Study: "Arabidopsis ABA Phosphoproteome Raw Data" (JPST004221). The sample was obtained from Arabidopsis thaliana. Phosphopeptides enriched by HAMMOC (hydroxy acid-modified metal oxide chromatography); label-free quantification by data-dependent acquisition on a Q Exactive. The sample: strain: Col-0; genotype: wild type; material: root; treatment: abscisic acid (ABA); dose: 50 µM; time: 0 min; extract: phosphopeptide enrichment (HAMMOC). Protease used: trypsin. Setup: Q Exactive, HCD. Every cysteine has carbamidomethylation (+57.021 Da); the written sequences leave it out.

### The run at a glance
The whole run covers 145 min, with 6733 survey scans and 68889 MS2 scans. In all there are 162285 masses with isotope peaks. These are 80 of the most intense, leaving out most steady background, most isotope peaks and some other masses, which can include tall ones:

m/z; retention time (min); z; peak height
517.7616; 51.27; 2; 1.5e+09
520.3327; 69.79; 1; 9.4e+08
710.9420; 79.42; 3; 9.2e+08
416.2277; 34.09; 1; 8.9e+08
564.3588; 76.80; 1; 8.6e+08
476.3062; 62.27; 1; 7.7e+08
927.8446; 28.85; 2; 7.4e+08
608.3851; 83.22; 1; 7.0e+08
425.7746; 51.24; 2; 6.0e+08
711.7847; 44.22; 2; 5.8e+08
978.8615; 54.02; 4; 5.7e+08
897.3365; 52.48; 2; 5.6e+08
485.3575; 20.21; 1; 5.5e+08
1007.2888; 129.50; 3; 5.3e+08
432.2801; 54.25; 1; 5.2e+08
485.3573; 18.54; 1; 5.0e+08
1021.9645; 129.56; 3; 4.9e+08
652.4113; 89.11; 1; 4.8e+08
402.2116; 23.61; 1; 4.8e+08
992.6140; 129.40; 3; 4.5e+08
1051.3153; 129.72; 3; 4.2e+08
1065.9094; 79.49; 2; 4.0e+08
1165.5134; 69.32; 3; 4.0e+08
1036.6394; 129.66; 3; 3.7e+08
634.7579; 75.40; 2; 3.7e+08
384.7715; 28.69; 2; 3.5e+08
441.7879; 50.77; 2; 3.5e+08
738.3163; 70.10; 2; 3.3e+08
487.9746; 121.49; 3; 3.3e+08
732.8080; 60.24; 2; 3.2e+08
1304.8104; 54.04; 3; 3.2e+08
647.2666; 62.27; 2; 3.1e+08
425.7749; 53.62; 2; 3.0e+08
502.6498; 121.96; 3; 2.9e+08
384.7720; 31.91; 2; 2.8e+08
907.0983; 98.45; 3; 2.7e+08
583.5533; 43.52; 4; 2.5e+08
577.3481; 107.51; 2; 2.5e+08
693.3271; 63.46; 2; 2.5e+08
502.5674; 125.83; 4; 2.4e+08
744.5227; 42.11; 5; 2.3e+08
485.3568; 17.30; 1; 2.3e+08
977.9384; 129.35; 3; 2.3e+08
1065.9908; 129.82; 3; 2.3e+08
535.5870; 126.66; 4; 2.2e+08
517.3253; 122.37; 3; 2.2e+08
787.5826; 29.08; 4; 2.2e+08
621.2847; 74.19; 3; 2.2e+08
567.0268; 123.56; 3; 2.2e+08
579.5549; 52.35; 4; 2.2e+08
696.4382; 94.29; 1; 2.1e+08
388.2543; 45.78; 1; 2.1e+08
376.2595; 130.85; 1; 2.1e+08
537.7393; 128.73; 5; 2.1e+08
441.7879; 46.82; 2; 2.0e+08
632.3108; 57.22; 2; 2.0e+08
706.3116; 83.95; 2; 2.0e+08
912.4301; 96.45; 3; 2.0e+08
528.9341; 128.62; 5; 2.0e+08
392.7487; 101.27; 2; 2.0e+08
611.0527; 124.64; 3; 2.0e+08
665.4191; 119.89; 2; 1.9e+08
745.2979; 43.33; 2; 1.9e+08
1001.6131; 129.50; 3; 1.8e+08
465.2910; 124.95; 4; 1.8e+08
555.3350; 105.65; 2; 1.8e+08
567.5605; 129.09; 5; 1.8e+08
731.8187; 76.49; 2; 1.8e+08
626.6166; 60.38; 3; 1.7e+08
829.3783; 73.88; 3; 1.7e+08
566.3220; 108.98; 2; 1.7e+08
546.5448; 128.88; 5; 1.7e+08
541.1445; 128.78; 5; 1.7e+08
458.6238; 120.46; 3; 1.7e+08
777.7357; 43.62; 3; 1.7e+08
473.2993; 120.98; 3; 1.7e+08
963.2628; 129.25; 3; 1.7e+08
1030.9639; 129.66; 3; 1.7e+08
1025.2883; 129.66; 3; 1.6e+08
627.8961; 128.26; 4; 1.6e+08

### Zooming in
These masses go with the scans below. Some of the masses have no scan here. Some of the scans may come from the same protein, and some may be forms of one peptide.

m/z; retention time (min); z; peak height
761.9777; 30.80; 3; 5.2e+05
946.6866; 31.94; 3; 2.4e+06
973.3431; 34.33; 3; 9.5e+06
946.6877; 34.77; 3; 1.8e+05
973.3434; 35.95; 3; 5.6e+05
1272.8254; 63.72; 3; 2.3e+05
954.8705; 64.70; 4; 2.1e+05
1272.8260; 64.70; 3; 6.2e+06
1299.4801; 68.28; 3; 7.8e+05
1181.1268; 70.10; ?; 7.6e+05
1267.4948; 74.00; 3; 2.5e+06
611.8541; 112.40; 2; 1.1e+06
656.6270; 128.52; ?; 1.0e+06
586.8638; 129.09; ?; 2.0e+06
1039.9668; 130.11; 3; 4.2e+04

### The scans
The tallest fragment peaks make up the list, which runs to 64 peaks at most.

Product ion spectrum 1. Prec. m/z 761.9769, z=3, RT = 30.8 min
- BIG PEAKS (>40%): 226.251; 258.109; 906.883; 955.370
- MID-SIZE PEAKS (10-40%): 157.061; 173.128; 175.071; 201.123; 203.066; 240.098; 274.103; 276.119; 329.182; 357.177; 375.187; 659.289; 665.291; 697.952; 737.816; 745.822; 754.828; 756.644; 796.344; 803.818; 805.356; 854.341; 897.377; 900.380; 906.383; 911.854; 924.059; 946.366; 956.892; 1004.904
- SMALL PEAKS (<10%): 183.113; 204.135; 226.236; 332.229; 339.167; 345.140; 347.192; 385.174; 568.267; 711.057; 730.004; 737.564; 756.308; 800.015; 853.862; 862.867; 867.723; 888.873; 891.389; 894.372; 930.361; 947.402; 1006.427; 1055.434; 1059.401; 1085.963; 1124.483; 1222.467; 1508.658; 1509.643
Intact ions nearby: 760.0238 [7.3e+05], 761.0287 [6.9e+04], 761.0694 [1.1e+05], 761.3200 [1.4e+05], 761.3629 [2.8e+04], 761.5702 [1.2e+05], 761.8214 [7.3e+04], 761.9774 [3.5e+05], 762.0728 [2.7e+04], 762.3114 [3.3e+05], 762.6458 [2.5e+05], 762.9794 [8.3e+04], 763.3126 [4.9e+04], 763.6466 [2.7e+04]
Best hit: SSTVSDTPSAEYEDNSS(+79.97)DKGK
Conf.: about even, 50%
Lower-ranked matches: SSTVSDTPSAEYEDNS(+79.97)SDKGK (about even, 45%)
The fragments leave the site open.
Source protein: Rab-GAP TBC domain-containing protein (At5g57210, A0A178U9M5)
Marked peaks (best match): y2 (204.14), y3 (332.23), y8 (930.36), y9 (1059.40), y10 (1222.47), y14(2+) (803.82), y15(2+) (854.34), y16(2+) (911.85), y17(2+) (955.37), y18(2+) (1004.90), y19(2+) (1055.43), b2 (175.07), b3 (276.12), b4 (375.19), y10-H3PO4 (1124.48), y14-H3PO4 (1508.66), y14-H3PO4(2+) (754.83), y15-H3PO4(2+) (805.36), y16-H3PO4(2+) (862.87), y17-H3PO4(2+) (906.38), y17-H2O(2+) (946.37), b2-H2O (157.06), b3-H2O (258.11), b4-H2O (357.18), a4 (347.19), parent-NH3(3+) (756.31), internal-TV-CO (173.13), internal-TV-H2O (183.11), internal-TV (201.12), internal-SD (203.07), internal-PSAE (385.17), parent-NH3(3+) 13C (756.64), y17-H3PO4(2+) 13C (906.88)

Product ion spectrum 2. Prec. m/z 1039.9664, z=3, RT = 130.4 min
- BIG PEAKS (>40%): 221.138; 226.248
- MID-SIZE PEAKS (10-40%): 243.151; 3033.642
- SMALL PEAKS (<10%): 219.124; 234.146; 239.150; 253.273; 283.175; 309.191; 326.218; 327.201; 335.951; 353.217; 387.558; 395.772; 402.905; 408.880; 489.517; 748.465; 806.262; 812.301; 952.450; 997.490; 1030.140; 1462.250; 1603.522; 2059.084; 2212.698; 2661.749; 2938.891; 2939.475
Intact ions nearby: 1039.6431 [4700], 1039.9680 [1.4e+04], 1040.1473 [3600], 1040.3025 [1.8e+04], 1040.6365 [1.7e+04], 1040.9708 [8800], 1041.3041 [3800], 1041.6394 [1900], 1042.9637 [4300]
Best hit: not identified

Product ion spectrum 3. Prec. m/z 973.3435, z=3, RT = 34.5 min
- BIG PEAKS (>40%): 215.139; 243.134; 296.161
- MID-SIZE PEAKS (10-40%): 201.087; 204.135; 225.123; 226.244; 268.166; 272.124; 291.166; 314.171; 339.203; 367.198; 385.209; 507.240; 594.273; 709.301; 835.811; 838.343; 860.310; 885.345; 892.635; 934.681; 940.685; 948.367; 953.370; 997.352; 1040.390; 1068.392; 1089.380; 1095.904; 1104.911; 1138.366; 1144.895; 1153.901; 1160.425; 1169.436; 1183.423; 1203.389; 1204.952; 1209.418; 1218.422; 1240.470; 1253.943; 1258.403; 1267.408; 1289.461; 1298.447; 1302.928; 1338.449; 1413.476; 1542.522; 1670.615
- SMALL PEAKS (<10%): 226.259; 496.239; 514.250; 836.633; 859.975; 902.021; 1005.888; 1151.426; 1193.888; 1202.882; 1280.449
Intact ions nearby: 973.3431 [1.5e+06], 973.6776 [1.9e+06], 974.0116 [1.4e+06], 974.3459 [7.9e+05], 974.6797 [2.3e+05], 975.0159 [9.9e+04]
Best hit: ELAAEES(+79.97)DGS(+79.97)VKEDDDDDEDSSESGK
Conf.: almost certain, 99%
Source protein: Acetyl-coenzyme A carboxylase carboxyl transferase subunit alpha, chloroplastic (CAC3, Q9LD43)
Marked peaks: y2 (204.14), y3 (291.17), y5 (507.24), y6 (594.27), y7 (709.30), y8 (838.34), y9 (953.37), y10 (1068.39), y11 (1183.42), y12 (1298.45), y13 (1413.48), y14 (1542.52), y15 (1670.62), y15(2+) (835.81), y16(2+) (885.35), y18(2+) (997.35), y20(2+) (1138.37), y21(2+) (1202.88), y22(2+) (1267.41), y23(2+) (1302.93), y24(2+) (1338.45), y24(3+) (892.64), b2 (243.13), b3 (314.17), b4 (385.21), b5 (514.25), y12-H2O (1280.45), y18-H3PO4(2+) (948.37), y19-H3PO4(2+) (1005.89), y20-H3PO4(2+) (1089.38), y21-H3PO4(2+) (1153.90), y21-H2O(2+) (1193.89), y22-H3PO4(2+) (1218.42), y22-H2O(2+) (1258.40), y23-H3PO4(2+) (1253.94), y24-H3PO4(2+) (1289.46), b2-H2O (225.12), b3-H2O (296.16), b4-H2O (367.20), b5-H2O (496.24), a2 (215.14), parent-H3PO4(3+) (940.69), internal-AE (201.09), internal-AAE (272.12), y21(2+) 13C (1203.39)

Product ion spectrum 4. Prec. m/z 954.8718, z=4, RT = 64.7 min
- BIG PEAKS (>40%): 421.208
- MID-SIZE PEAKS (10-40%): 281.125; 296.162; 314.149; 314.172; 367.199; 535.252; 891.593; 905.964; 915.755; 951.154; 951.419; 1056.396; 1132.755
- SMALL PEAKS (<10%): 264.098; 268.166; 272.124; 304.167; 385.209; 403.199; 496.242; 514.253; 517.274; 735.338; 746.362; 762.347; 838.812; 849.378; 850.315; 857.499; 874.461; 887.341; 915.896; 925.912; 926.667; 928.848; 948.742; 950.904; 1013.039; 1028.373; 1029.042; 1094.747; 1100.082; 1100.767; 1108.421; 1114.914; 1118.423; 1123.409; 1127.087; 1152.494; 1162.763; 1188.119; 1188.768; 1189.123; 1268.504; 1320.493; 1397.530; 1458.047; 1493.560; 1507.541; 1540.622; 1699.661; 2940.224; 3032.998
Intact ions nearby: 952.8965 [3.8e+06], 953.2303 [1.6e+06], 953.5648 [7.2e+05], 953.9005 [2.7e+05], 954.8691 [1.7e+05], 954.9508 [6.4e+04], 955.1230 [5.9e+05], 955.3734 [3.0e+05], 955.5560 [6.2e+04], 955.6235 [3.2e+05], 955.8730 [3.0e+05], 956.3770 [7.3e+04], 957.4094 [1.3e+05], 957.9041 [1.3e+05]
Best hit: ELAAEESDGS(+79.97)VKEDDDDDEDSSESGKSEM(+15.99)VNPSFA
Conf.: less likely, 15%
Lower-ranked matches: ELAAEESDGSVKEDDDDDEDSSESGKS(+79.97)EM(+15.99)VNPSFA (less likely, 10%); ELAAEESDGSVKEDDDDDEDSS(+79.97)ESGKSEM(+15.99)VNPSFA (less likely, 10%); ELAAEESDGSVKEDDDDDEDSSES(+79.97)GKSEM(+15.99)VNPSFA (less likely, 10%); something unlisted (about even, 55%)
The fragments leave the site open.
Source protein: Acetyl-coenzyme A carboxylase carboxyl transferase subunit alpha, chloroplastic (CAC3, Q9LD43), if the peptide is right
Marked peaks (best match): y4 (421.21), y5 (535.25), y26(2+) (1458.05), b3 (314.17), b4 (385.21), b5 (514.25), b14 (1540.62), b30(3+) (1094.75), b31(3+) (1132.76), y4-H2O (403.20), b3-H2O (296.16), b4-H2O (367.20), b5-H2O (496.24), internal-AAE (272.12)

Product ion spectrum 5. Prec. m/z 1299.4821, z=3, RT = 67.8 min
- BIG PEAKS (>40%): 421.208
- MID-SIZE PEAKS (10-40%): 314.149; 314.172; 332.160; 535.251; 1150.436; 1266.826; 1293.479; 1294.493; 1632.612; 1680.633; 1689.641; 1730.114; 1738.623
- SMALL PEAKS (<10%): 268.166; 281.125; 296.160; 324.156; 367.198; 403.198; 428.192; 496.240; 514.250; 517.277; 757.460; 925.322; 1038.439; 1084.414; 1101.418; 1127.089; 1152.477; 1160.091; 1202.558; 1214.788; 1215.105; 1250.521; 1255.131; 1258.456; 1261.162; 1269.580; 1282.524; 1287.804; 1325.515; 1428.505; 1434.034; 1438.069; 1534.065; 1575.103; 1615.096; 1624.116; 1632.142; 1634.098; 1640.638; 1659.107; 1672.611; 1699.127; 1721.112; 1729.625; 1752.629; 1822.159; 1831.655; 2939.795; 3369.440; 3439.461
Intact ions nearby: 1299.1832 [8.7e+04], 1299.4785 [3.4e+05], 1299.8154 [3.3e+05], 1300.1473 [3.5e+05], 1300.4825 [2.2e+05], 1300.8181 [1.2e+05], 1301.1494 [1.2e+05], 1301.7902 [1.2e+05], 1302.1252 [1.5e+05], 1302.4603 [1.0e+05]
Against scan 3, the neutral mass is about 978.42 Da heavier. The peaks in common include scan 3's b3 and b5. Moved by the same mass: scan 3's y3 to 1269.58 (y12 here).
Best hit: ELAAEES(+79.97)DGS(+79.97)VKEDDDDDEDSSESGKSEM(+15.99)VNPSFA
Conf.: about even, 60%
Lower-ranked matches: ELAAEES(+79.97)DGSVKEDDDDDEDSS(+79.97)ESGKSEM(+15.99)VNPSFA (less likely, 15%); ELAAEES(+79.97)DGSVKEDDDDDEDS(+79.97)SESGKSEM(+15.99)VNPSFA (less likely, 10%); something unlisted (less likely, 15%)
The fragments leave the site open.
Source protein: Acetyl-coenzyme A carboxylase carboxyl transferase subunit alpha, chloroplastic (CAC3, Q9LD43)
Marked peaks (best match): y3 (324.16), y4 (421.21), y5 (535.25), y12 (1269.58), b3 (314.17), b5 (514.25), b8 (925.32), b31(2+) (1738.62), y4-H2O (403.20), b3-H2O (296.16), b4-H2O (367.20), b5-H2O (496.24), b11-H3PO4 (1150.44), b30-H3PO4(2+) (1632.61), b30-H2O(2+) (1672.61), b31-H3PO4(2+) (1689.64), b31-H2O(2+) (1729.63), b31-NH3(2+) (1730.11), b33-NH3(2+) (1822.16), parent-H3PO4(3+) (1266.83), parent-H2O(3+) (1293.48), internal-PSF-H2O (314.15), internal-PSF (332.16)

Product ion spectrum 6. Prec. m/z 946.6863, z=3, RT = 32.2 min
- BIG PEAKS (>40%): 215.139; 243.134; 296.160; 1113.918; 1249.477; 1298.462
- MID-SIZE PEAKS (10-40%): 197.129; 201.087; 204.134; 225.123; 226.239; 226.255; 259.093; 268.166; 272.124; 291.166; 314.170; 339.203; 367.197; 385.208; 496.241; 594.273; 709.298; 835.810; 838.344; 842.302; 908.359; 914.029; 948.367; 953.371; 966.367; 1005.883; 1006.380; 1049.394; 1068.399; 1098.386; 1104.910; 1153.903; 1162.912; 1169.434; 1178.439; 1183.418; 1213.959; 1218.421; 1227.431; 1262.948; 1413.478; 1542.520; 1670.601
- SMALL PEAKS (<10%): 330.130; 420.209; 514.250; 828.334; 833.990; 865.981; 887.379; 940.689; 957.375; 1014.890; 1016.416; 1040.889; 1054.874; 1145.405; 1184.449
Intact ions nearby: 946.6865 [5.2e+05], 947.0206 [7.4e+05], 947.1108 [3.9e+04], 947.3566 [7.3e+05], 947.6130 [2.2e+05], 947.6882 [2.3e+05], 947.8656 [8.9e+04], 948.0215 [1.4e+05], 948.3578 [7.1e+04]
Against scan 3, this peptide measures about 79.97 Da lighter. The peaks in common include that scan's y9, y10, y11, y12, y13, y14, y15 and y15(2+). Shifted by that mass, divided by the ion's charge: scan 3's y20(2+) to 1098.39, y21(2+) to 1162.91, y22(2+) to 1227.43, y23(2+) to 1262.95, y24(3+) to 865.98.
Best hit: ELAAEESDGS(+79.97)VKEDDDDDEDSSESGK
Conf.: highly likely, 90%
Lower-ranked matches: ELAAEES(+79.97)DGSVKEDDDDDEDSSESGK (less likely, 5%)
The fragments leave the site open.
Source protein: Acetyl-coenzyme A carboxylase carboxyl transferase subunit alpha, chloroplastic (CAC3, Q9LD43)
Marked peaks (best match): y2 (204.13), y3 (291.17), y4 (420.21), y6 (594.27), y7 (709.30), y8 (838.34), y9 (953.37), y10 (1068.40), y11 (1183.42), y12 (1298.46), y13 (1413.48), y14 (1542.52), y15 (1670.60), y15(2+) (835.81), y19(2+) (1054.87), y20(2+) (1098.39), y21(2+) (1162.91), y22(2+) (1227.43), y23(2+) (1262.95), y23(3+) (842.30), y24(3+) (865.98), b2 (243.13), b3 (314.17), b4 (385.21), b5 (514.25), y18-H3PO4(2+) (948.37), y19-H3PO4(2+) (1005.88), y20-H3PO4(2+) (1049.39), y21-H3PO4(2+) (1113.92), y21-H2O(2+) (1153.90), y22-H3PO4(2+) (1178.44), y22-H2O(2+) (1218.42), y23-H3PO4(2+) (1213.96), y24-H3PO4(2+) (1249.48), b2-H2O (225.12), b3-H2O (296.16), b4-H2O (367.20), b5-H2O (496.24), a2 (215.14), parent-H3PO4(3+) (914.03), parent-H2O(3+) (940.69), internal-AE (201.09), internal-EE (259.09), internal-AAE (272.12), internal-AEE (330.13), y19-H3PO4(2+) 13C (1006.38)

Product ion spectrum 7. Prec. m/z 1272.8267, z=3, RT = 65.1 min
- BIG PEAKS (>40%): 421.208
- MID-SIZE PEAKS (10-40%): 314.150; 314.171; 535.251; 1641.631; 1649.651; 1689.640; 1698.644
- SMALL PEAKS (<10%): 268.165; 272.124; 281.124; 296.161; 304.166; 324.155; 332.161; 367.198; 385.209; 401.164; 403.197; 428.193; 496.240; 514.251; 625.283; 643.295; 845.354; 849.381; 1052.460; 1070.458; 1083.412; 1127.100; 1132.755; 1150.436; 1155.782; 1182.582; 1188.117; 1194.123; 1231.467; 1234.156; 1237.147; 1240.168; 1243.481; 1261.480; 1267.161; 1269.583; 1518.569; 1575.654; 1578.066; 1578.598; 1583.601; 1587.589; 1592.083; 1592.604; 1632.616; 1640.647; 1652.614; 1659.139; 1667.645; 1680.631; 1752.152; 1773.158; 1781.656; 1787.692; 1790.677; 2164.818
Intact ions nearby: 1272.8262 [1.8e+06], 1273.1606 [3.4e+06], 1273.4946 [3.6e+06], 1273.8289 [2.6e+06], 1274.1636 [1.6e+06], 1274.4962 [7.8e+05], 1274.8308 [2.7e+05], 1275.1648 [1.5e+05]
Best hit: ELAAEESDGSVKEDDDDDEDS(+79.97)SESGKSEM(+15.99)VNPSFA
Conf.: less likely, 35%
Lower-ranked matches: ELAAEESDGSVKEDDDDDEDSS(+79.97)ESGKSEM(+15.99)VNPSFA (less likely, 35%); ELAAEESDGS(+79.97)VKEDDDDDEDSSESGKSEM(+15.99)VNPSFA (less likely, 15%); something unlisted (less likely, 15%)
The fragments leave the site open.
Source protein: Acetyl-coenzyme A carboxylase carboxyl transferase subunit alpha, chloroplastic (CAC3, Q9LD43)
Marked peaks (best match): y3 (324.16), y4 (421.21), y5 (535.25), y12 (1269.58), y29(2+) (1587.59), y32(2+) (1752.15), b3 (314.17), b4 (385.21), b5 (514.25), b6 (643.30), b8 (845.35), b15 (1575.65), b20 (2164.82), b28(2+) (1518.57), b29(2+) (1592.08), b31(2+) (1698.64), b33(2+) (1790.68), y4-H2O (403.20), y29-H2O(2+) (1578.60), y31-H3PO4(2+) (1667.65), b3-H2O (296.16), b4-H2O (367.20), b5-H2O (496.24), b6-H2O (625.28), b11-H2O (1070.46), b30-H2O(2+) (1632.62), b31-H3PO4(2+) (1649.65), b31-H2O(2+) (1689.64), b33-H2O(2+) (1781.66), parent-H3PO4(3+) (1240.17), parent-NH3(3+) (1267.16), internal-AAE (272.12), internal-PSF-H2O (314.15), internal-PSF (332.16), internal-AAEE (401.16)

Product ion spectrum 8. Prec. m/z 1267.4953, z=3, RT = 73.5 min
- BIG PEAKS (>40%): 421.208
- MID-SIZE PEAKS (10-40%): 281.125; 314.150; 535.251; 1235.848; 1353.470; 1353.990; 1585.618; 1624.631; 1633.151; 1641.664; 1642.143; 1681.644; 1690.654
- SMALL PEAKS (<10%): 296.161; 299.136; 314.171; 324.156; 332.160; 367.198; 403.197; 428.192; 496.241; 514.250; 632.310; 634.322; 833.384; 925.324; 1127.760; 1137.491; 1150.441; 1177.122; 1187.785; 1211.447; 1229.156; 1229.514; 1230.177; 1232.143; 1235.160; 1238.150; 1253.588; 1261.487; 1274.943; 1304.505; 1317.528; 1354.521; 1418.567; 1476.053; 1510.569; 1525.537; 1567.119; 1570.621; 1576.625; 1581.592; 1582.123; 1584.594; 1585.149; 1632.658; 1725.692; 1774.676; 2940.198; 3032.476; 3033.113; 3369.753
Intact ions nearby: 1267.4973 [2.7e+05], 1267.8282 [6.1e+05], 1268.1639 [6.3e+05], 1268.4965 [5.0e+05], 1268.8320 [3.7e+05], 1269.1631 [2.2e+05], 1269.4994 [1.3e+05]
Best hit: ELAAEES(+79.97)DGSVKEDDDDDEDSSESGKSEMVNPSFA
Conf.: about even, 45%
Lower-ranked matches: ELAAEESDGS(+79.97)VKEDDDDDEDSSESGKSEMVNPSFA (less likely, 10%); something unlisted (about even, 45%)
The fragments leave the site open.
Source protein: Acetyl-coenzyme A carboxylase carboxyl transferase subunit alpha, chloroplastic (CAC3, Q9LD43), if the peptide is right
Marked peaks (best match): y3 (324.16), y4 (421.21), y5 (535.25), y6 (634.32), y12 (1253.59), b3 (314.17), b5 (514.25), b8 (925.32), b31(2+) (1690.65), y4-H2O (403.20), b3-H2O (296.16), b4-H2O (367.20), b5-H2O (496.24), b11-H2O (1150.44), b30-H2O(2+) (1624.63), b31-H3PO4(2+) (1641.66), b31-H2O(2+) (1681.64), parent-H2O(3+) (1261.49), internal-NPS-H2O (281.13), internal-NPS (299.14), internal-PSF-H2O (314.15), internal-PSF (332.16)

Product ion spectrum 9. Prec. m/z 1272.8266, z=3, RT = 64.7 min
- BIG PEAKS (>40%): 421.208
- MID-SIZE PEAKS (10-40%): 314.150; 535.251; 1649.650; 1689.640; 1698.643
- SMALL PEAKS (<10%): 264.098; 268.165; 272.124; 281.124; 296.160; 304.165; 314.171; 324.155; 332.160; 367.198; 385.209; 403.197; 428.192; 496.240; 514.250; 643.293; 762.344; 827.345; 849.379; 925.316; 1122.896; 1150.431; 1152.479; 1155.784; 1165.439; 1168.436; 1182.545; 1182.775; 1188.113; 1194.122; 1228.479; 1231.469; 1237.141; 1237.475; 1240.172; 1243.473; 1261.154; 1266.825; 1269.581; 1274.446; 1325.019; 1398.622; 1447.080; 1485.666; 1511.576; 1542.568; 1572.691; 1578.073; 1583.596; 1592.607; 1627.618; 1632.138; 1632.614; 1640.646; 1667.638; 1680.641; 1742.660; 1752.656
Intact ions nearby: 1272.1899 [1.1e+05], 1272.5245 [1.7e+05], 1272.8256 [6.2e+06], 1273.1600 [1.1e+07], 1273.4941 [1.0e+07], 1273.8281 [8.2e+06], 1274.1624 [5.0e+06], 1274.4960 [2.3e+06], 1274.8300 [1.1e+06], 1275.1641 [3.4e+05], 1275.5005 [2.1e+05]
Relative to scan 3, the neutral mass is about 898.45 Da heavier. Shared peaks include that scan's b3, b4 and b5.
Best hit: ELAAEES(+79.97)DGSVKEDDDDDEDSSESGKSEM(+15.99)VNPSFA
Conf.: more likely than not, 80%
Lower-ranked matches: ELAAEESDGS(+79.97)VKEDDDDDEDSSESGKSEM(+15.99)VNPSFA (less likely, 10%)
The fragments leave the site open.
Source protein: Acetyl-coenzyme A carboxylase carboxyl transferase subunit alpha, chloroplastic (CAC3, Q9LD43)
Marked peaks (best match): y3 (324.16), y4 (421.21), y5 (535.25), y11 (1182.55), y12 (1269.58), y13 (1398.62), y14 (1485.67), y15 (1572.69), y24(2+) (1325.02), b3 (314.17), b4 (385.21), b5 (514.25), b6 (643.29), b8 (925.32), b11 (1168.44), b20(2+) (1122.90), b23(2+) (1274.45), b31(2+) (1698.64), y4-H2O (403.20), y31-H3PO4(2+) (1667.64), b3-H2O (296.16), b4-H2O (367.20), b5-H2O (496.24), b8-H3PO4 (827.35), b11-H2O (1150.43), b16-H2O (1752.66), b30-H2O(2+) (1632.61), b31-H3PO4(2+) (1649.65), b31-H2O(2+) (1689.64), parent-H3PO4(3+) (1240.17), parent-H2O(3+) (1266.83), internal-AAE (272.12), internal-PSF-H2O (314.15), internal-PSF (332.16)

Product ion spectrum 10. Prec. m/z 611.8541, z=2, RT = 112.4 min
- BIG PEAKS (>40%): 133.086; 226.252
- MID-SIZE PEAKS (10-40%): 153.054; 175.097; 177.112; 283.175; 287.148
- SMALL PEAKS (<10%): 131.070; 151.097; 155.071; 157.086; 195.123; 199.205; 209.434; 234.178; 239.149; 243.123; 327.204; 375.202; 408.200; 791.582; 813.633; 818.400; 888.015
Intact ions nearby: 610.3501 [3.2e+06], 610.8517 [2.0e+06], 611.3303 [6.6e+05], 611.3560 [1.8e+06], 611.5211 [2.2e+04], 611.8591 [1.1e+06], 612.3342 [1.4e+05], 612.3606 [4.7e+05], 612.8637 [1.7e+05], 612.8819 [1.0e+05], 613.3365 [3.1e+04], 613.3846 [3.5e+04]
Best hit: no reliable match

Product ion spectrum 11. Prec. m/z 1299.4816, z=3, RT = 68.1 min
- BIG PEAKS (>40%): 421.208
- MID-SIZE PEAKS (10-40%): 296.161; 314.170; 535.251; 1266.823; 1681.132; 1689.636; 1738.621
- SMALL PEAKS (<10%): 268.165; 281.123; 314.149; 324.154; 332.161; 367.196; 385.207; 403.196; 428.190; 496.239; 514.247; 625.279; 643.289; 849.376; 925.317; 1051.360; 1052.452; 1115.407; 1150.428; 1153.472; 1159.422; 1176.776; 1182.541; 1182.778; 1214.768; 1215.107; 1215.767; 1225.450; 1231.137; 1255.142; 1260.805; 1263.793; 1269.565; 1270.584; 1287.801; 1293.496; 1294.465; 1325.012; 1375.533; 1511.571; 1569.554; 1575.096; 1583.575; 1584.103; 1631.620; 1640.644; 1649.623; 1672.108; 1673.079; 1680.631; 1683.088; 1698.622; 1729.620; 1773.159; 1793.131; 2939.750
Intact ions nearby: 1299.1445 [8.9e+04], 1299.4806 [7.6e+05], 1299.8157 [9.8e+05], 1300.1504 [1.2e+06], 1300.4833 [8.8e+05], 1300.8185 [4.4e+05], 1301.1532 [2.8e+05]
Relative to scan 3, the neutral mass is about 978.41 Da heavier. The peaks in common include scan 3's b3, b4 and b5. Shifted by that mass, divided by the ion's charge: that scan's y2 to 1182.54 (y11 here), y3 to 1269.57 (y12 here), y15(2+) to 1325.01 (y24(2+) here).
Best hit: ELAAEES(+79.97)DGS(+79.97)VKEDDDDDEDSSESGKSEM(+15.99)VNPSFA
Conf.: highly likely, 85%
Lower-ranked matches: something unlisted (less likely, 15%)
Source protein: Acetyl-coenzyme A carboxylase carboxyl transferase subunit alpha, chloroplastic (CAC3, Q9LD43)
Marked peaks: y3 (324.15), y4 (421.21), y5 (535.25), y11 (1182.54), y12 (1269.57), y24(2+) (1325.01), b3 (314.17), b4 (385.21), b5 (514.25), b6 (643.29), b8 (925.32), b31(2+) (1738.62), y4-H2O (403.20), y30-H2O(2+) (1683.09), b3-H2O (296.16), b4-H2O (367.20), b5-H2O (496.24), b6-H2O (625.28), b10-H3PO4 (1051.36), b11-H3PO4 (1150.43), b30-NH3(2+) (1673.08), b31-H3PO4(2+) (1689.64), b31-H2O(2+) (1729.62), parent-H3PO4(3+) (1266.82), internal-PSF-H2O (314.15), internal-PSF (332.16)

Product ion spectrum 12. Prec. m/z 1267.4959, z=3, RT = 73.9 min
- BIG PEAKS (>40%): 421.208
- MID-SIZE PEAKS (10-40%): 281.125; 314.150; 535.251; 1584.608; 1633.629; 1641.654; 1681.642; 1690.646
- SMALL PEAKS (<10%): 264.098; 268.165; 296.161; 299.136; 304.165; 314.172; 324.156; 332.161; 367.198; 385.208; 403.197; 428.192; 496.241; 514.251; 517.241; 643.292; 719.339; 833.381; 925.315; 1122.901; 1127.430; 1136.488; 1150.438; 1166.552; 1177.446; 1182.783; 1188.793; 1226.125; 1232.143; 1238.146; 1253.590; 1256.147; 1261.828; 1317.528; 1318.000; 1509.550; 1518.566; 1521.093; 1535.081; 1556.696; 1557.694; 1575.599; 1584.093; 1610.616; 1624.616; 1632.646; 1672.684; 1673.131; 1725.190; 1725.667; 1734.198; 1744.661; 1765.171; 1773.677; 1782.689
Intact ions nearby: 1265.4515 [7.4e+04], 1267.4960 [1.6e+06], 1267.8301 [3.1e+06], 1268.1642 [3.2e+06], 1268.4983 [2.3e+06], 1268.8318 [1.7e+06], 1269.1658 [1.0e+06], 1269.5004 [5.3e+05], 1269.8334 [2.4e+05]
Against scan 11, the neutral mass is about 95.96 Da lighter. Recurring here: scan 11's b3, b4, b5, b6, b8, y3, y4 and y5. Shifted by that mass, divided by the ion's charge: that scan's b31(2+) to 1690.65.
Best hit: ELAAEES(+79.97)DGSVKEDDDDDEDSSESGKSEMVNPSFA
Conf.: more likely than not, 65%
Lower-ranked matches: ELAAEESDGS(+79.97)VKEDDDDDEDSSESGKSEMVNPSFA (less likely, 25%)
The fragments leave the site open.
Source protein: Acetyl-coenzyme A carboxylase carboxyl transferase subunit alpha, chloroplastic (CAC3, Q9LD43)
Marked peaks (best match): y3 (324.16), y4 (421.21), y5 (535.25), y11 (1166.55), y12 (1253.59), y15 (1556.70), b3 (314.17), b4 (385.21), b5 (514.25), b6 (643.29), b8 (925.32), b20(2+) (1122.90), b28(2+) (1518.57), b29(2+) (1584.09), b30(2+) (1633.63), b31(2+) (1690.65), b33(2+) (1782.69), y4-H2O (403.20), y5-H2O (517.24), b3-H2O (296.16), b4-H2O (367.20), b5-H2O (496.24), b11-H2O (1150.44), b16-H3PO4 (1672.68), b28-H2O(2+) (1509.55), b29-H3PO4(2+) (1535.08), b30-H3PO4(2+) (1584.61), b30-H2O(2+) (1624.62), b31-H3PO4(2+) (1641.65), b31-H2O(2+) (1681.64), b33-H2O(2+) (1773.68), parent-NH3(3+) (1261.83), internal-NPS-H2O (281.13), internal-NPS (299.14), internal-PSF-H2O (314.15), internal-PSF (332.16), y15 13C (1557.69)

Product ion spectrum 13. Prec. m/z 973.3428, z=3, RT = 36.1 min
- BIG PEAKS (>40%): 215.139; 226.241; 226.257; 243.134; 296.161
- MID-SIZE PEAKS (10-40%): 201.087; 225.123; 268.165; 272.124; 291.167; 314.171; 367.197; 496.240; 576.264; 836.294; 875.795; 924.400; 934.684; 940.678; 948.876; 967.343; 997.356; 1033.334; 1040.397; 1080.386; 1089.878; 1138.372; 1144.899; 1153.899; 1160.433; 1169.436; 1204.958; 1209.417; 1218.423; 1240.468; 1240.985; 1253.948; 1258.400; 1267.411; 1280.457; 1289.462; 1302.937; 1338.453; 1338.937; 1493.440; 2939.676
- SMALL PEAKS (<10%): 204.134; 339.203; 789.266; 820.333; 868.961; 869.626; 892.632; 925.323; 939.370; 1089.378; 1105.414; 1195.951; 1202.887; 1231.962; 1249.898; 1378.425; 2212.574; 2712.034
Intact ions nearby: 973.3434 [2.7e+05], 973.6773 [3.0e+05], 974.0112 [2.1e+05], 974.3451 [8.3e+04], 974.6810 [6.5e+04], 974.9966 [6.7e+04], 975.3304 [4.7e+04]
Best hit: ELAAEES(+79.97)DGSVKEDDDDDEDS(+79.97)SESGK
Conf.: about even, 50%
Lower-ranked matches: ELAAEES(+79.97)DGSVKEDDDDDEDSS(+79.97)ESGK (less likely, 35%); ELAAEESDGS(+79.97)VKEDDDDDEDS(+79.97)SESGK (less likely, 5%)
The fragments leave the site open.
Source protein: Acetyl-coenzyme A carboxylase carboxyl transferase subunit alpha, chloroplastic (CAC3, Q9LD43)
Marked peaks (best match): y2 (204.13), y3 (291.17), y7 (789.27), y9 (1033.33), y12 (1378.43), y13 (1493.44), y15(2+) (875.80), y18(2+) (997.36), y20(2+) (1138.37), y21(2+) (1202.89), y22(2+) (1267.41), y23(2+) (1302.94), y23(3+) (868.96), y24(2+) (1338.45), y24(3+) (892.63), b2 (243.13), b3 (314.17), b8 (925.32), b22(2+) (1249.90), y6-H3PO4 (576.26), y8-H3PO4 (820.33), y20-H3PO4(2+) (1089.38), y21-H3PO4(2+) (1153.90), y22-H3PO4(2+) (1218.42), y22-H2O(2+) (1258.40), y23-H3PO4(2+) (1253.95), y24-H3PO4(2+) (1289.46), b2-H2O (225.12), b3-H2O (296.16), b4-H2O (367.20), b5-H2O (496.24), a2 (215.14), parent-H3PO4(3+) (940.68), parent-H2O(3+) (967.34), internal-AE (201.09), internal-AAE (272.12), y20-H3PO4(2+) 13C (1089.88)

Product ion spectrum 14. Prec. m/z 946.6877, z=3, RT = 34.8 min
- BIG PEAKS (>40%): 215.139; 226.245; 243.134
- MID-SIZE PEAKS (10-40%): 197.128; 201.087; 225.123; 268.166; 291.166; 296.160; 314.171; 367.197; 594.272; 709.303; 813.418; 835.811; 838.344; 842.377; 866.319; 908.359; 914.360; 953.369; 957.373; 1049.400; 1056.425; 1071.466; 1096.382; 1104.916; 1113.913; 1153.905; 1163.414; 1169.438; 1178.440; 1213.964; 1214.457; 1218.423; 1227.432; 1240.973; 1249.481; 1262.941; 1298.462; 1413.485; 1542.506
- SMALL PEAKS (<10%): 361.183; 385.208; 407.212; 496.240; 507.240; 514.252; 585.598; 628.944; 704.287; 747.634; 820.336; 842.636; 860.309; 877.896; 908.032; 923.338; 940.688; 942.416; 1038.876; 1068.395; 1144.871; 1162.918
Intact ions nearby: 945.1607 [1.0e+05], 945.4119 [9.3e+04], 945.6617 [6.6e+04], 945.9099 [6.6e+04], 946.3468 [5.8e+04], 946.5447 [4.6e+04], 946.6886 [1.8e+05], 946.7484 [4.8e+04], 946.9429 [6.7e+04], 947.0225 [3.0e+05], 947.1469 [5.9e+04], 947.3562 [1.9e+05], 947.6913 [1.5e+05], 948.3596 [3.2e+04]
Same precursor as scan 6, but 3 min later. A modification may sit on another residue here, which would move the fragments between the two sites. Recurring here: that scan's y10, y12, y13, y14, y15(2+), y21(2+), y22(2+) and y23(2+).
Best hit: ELAAEES(+79.97)DGSVKEDDDDDEDSSESGK
Conf.: highly likely, 95%
Source protein: Acetyl-coenzyme A carboxylase carboxyl transferase subunit alpha, chloroplastic (CAC3, Q9LD43)
Marked peaks: y3 (291.17), y5 (507.24), y6 (594.27), y7 (709.30), y8 (838.34), y9 (953.37), y10 (1068.40), y12 (1298.46), y13 (1413.49), y14 (1542.51), y15(2+) (835.81), y18(2+) (957.37), y21(2+) (1162.92), y22(2+) (1227.43), y23(2+) (1262.94), b2 (243.13), b3 (314.17), b4 (385.21), b5 (514.25), y8-H2O (820.34), y20-H3PO4(2+) (1049.40), y21-H3PO4(2+) (1113.91), y21-H2O(2+) (1153.91), y22-H3PO4(2+) (1178.44), y22-H2O(2+) (1218.42), y23-H3PO4(2+) (1213.96), y24-H3PO4(2+) (1249.48), b2-H2O (225.12), b3-H2O (296.16), b4-H2O (367.20), b5-H2O (496.24), b13-H2O(2+) (704.29), a2 (215.14), parent-H2O(3+) (940.69), internal-AE (201.09), y21(2+) 13C (1163.41), y23-H3PO4(2+) 13C (1214.46)

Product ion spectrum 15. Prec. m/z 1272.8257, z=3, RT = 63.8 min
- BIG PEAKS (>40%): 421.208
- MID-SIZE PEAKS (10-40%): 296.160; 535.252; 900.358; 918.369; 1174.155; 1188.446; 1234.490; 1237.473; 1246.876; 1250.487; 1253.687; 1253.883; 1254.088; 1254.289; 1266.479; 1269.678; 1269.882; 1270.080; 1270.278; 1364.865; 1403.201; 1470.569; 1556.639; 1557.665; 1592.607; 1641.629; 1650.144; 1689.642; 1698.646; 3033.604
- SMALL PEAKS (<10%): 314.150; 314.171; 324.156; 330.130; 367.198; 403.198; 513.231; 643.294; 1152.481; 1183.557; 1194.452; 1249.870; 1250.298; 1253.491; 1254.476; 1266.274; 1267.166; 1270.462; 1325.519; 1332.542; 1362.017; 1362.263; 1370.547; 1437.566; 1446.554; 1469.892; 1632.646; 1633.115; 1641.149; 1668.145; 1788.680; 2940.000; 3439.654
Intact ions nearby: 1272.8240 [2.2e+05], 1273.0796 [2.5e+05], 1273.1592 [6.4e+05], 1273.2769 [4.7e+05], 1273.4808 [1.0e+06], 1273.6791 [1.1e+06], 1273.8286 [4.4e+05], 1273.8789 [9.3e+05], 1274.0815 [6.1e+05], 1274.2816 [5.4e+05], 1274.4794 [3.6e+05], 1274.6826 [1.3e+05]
Best hit: ELAAEESDGSVKEDDDDDEDSSESGKS(+79.97)EM(+15.99)VNPSFA
Conf.: less likely, 20%
Lower-ranked matches: ELAAEESDGSVKEDDDDDEDSSES(+79.97)GKSEM(+15.99)VNPSFA (less likely, 10%); ELAAEESDGS(+79.97)VKEDDDDDEDSSESGKSEM(+15.99)VNPSFA (less likely, 10%); ELAAEESDGSVKEDDDDDEDSS(+79.97)ESGKSEM(+15.99)VNPSFA (less likely, 10%); something unlisted (about even, 50%)
The fragments leave the site open.
Source protein: Acetyl-coenzyme A carboxylase carboxyl transferase subunit alpha, chloroplastic (CAC3, Q9LD43), if the peptide is right
Marked peaks (best match): y3 (324.16), y4 (421.21), y5 (535.25), b3 (314.17), b6 (643.29), b26(2+) (1370.55), b30(2+) (1641.63), b31(2+) (1698.65), y4-H2O (403.20), y27-H3PO4(2+) (1437.57), b3-H2O (296.16), b4-H2O (367.20), b15-H2O (1557.67), b17-NH3 (1788.68), b26-NH3(2+) (1362.02), b30-H3PO4(2+) (1592.61), b30-NH3(2+) (1633.12), b31-H2O(2+) (1689.64), parent-NH3(3+) (1267.17), internal-AEE (330.13)

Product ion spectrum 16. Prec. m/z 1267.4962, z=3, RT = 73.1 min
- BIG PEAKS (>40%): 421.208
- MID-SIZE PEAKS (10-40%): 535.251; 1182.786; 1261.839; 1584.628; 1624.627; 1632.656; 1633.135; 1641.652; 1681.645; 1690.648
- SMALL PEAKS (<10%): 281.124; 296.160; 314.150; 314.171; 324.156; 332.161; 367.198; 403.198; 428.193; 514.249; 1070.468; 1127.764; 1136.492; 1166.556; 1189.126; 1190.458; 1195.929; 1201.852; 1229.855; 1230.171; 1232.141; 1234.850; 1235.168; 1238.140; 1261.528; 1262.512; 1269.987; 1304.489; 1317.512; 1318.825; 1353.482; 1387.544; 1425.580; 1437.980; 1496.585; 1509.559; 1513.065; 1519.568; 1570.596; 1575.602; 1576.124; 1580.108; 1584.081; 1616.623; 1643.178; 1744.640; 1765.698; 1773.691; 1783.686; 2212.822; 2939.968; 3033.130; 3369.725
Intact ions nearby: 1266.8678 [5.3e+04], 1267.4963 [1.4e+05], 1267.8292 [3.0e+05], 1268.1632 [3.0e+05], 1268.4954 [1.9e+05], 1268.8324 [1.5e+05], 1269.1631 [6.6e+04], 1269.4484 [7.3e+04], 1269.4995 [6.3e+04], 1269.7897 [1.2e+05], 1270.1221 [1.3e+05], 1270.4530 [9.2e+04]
Best hit: ELAAEES(+79.97)DGSVKEDDDDDEDSSESGKSEMVNPSFA
Conf.: about even, 45%
Lower-ranked matches: ELAAEESDGS(+79.97)VKEDDDDDEDSSESGKSEMVNPSFA (less likely, 35%); something unlisted (less likely, 20%)
The fragments leave the site open.
Source protein: Acetyl-coenzyme A carboxylase carboxyl transferase subunit alpha, chloroplastic (CAC3, Q9LD43), if the peptide is right
Marked peaks (best match): y3 (324.16), y4 (421.21), y5 (535.25), y11 (1166.56), b3 (314.17), b5 (514.25), b13 (1425.58), b29(2+) (1584.08), b31(2+) (1690.65), y4-H2O (403.20), y29-H2O(2+) (1570.60), b3-H2O (296.16), b4-H2O (367.20), b11-H3PO4 (1070.47), b28-H2O(2+) (1509.56), b30-H3PO4(2+) (1584.63), b31-H3PO4(2+) (1641.65), b31-H2O(2+) (1681.65), internal-PSF-H2O (314.15), internal-PSF (332.16)

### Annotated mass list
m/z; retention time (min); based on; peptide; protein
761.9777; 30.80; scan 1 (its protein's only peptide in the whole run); SSTVSDTPSAEYEDNSS(+79.97)DKGK (site uncertain); Rab-GAP TBC domain-containing protein (A0A178U9M5) (rests on one peptide)
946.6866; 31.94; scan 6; ELAAEESDGS(+79.97)VKEDDDDDEDSSESGK (site uncertain); CAC3
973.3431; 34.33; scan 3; ELAAEES(+79.97)DGS(+79.97)VKEDDDDDEDSSESGK; CAC3
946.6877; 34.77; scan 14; ELAAEES(+79.97)DGSVKEDDDDDEDSSESGK; CAC3
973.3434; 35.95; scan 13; ELAAEES(+79.97)DGSVKEDDDDDEDS(+79.97)SESGK (site uncertain); CAC3
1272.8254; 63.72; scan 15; ELAAEESDGSVKEDDDDDEDSSESGKS(+79.97)EM(+15.99)VNPSFA (only a guess); CAC3, if the peptide is right
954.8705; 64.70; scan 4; ELAAEESDGS(+79.97)VKEDDDDDEDSSESGKSEM(+15.99)VNPSFA (only a guess); CAC3, if the peptide is right
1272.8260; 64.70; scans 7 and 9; ELAAEES(+79.97)DGSVKEDDDDDEDSSESGKSEM(+15.99)VNPSFA (site uncertain); CAC3
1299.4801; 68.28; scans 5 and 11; ELAAEES(+79.97)DGS(+79.97)VKEDDDDDEDSSESGKSEM(+15.99)VNPSFA; CAC3
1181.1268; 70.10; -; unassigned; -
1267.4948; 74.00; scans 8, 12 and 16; ELAAEES(+79.97)DGSVKEDDDDDEDSSESGKSEMVNPSFA (site uncertain); CAC3
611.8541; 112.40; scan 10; unassigned; -
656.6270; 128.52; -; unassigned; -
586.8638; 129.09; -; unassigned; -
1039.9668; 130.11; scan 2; unassigned; -

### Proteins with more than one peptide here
- Scans 3, 5, 6, 7, 9, 11, 12, 13 and 14: 2 peptides of Acetyl-coenzyme A carboxylase carboxyl transferase subunit alpha, chloroplastic (CAC3, Q9LD43). These scans cover residues 735-769 of its 769 residues. Scans 4, 8, 15 and 16 may belong here too.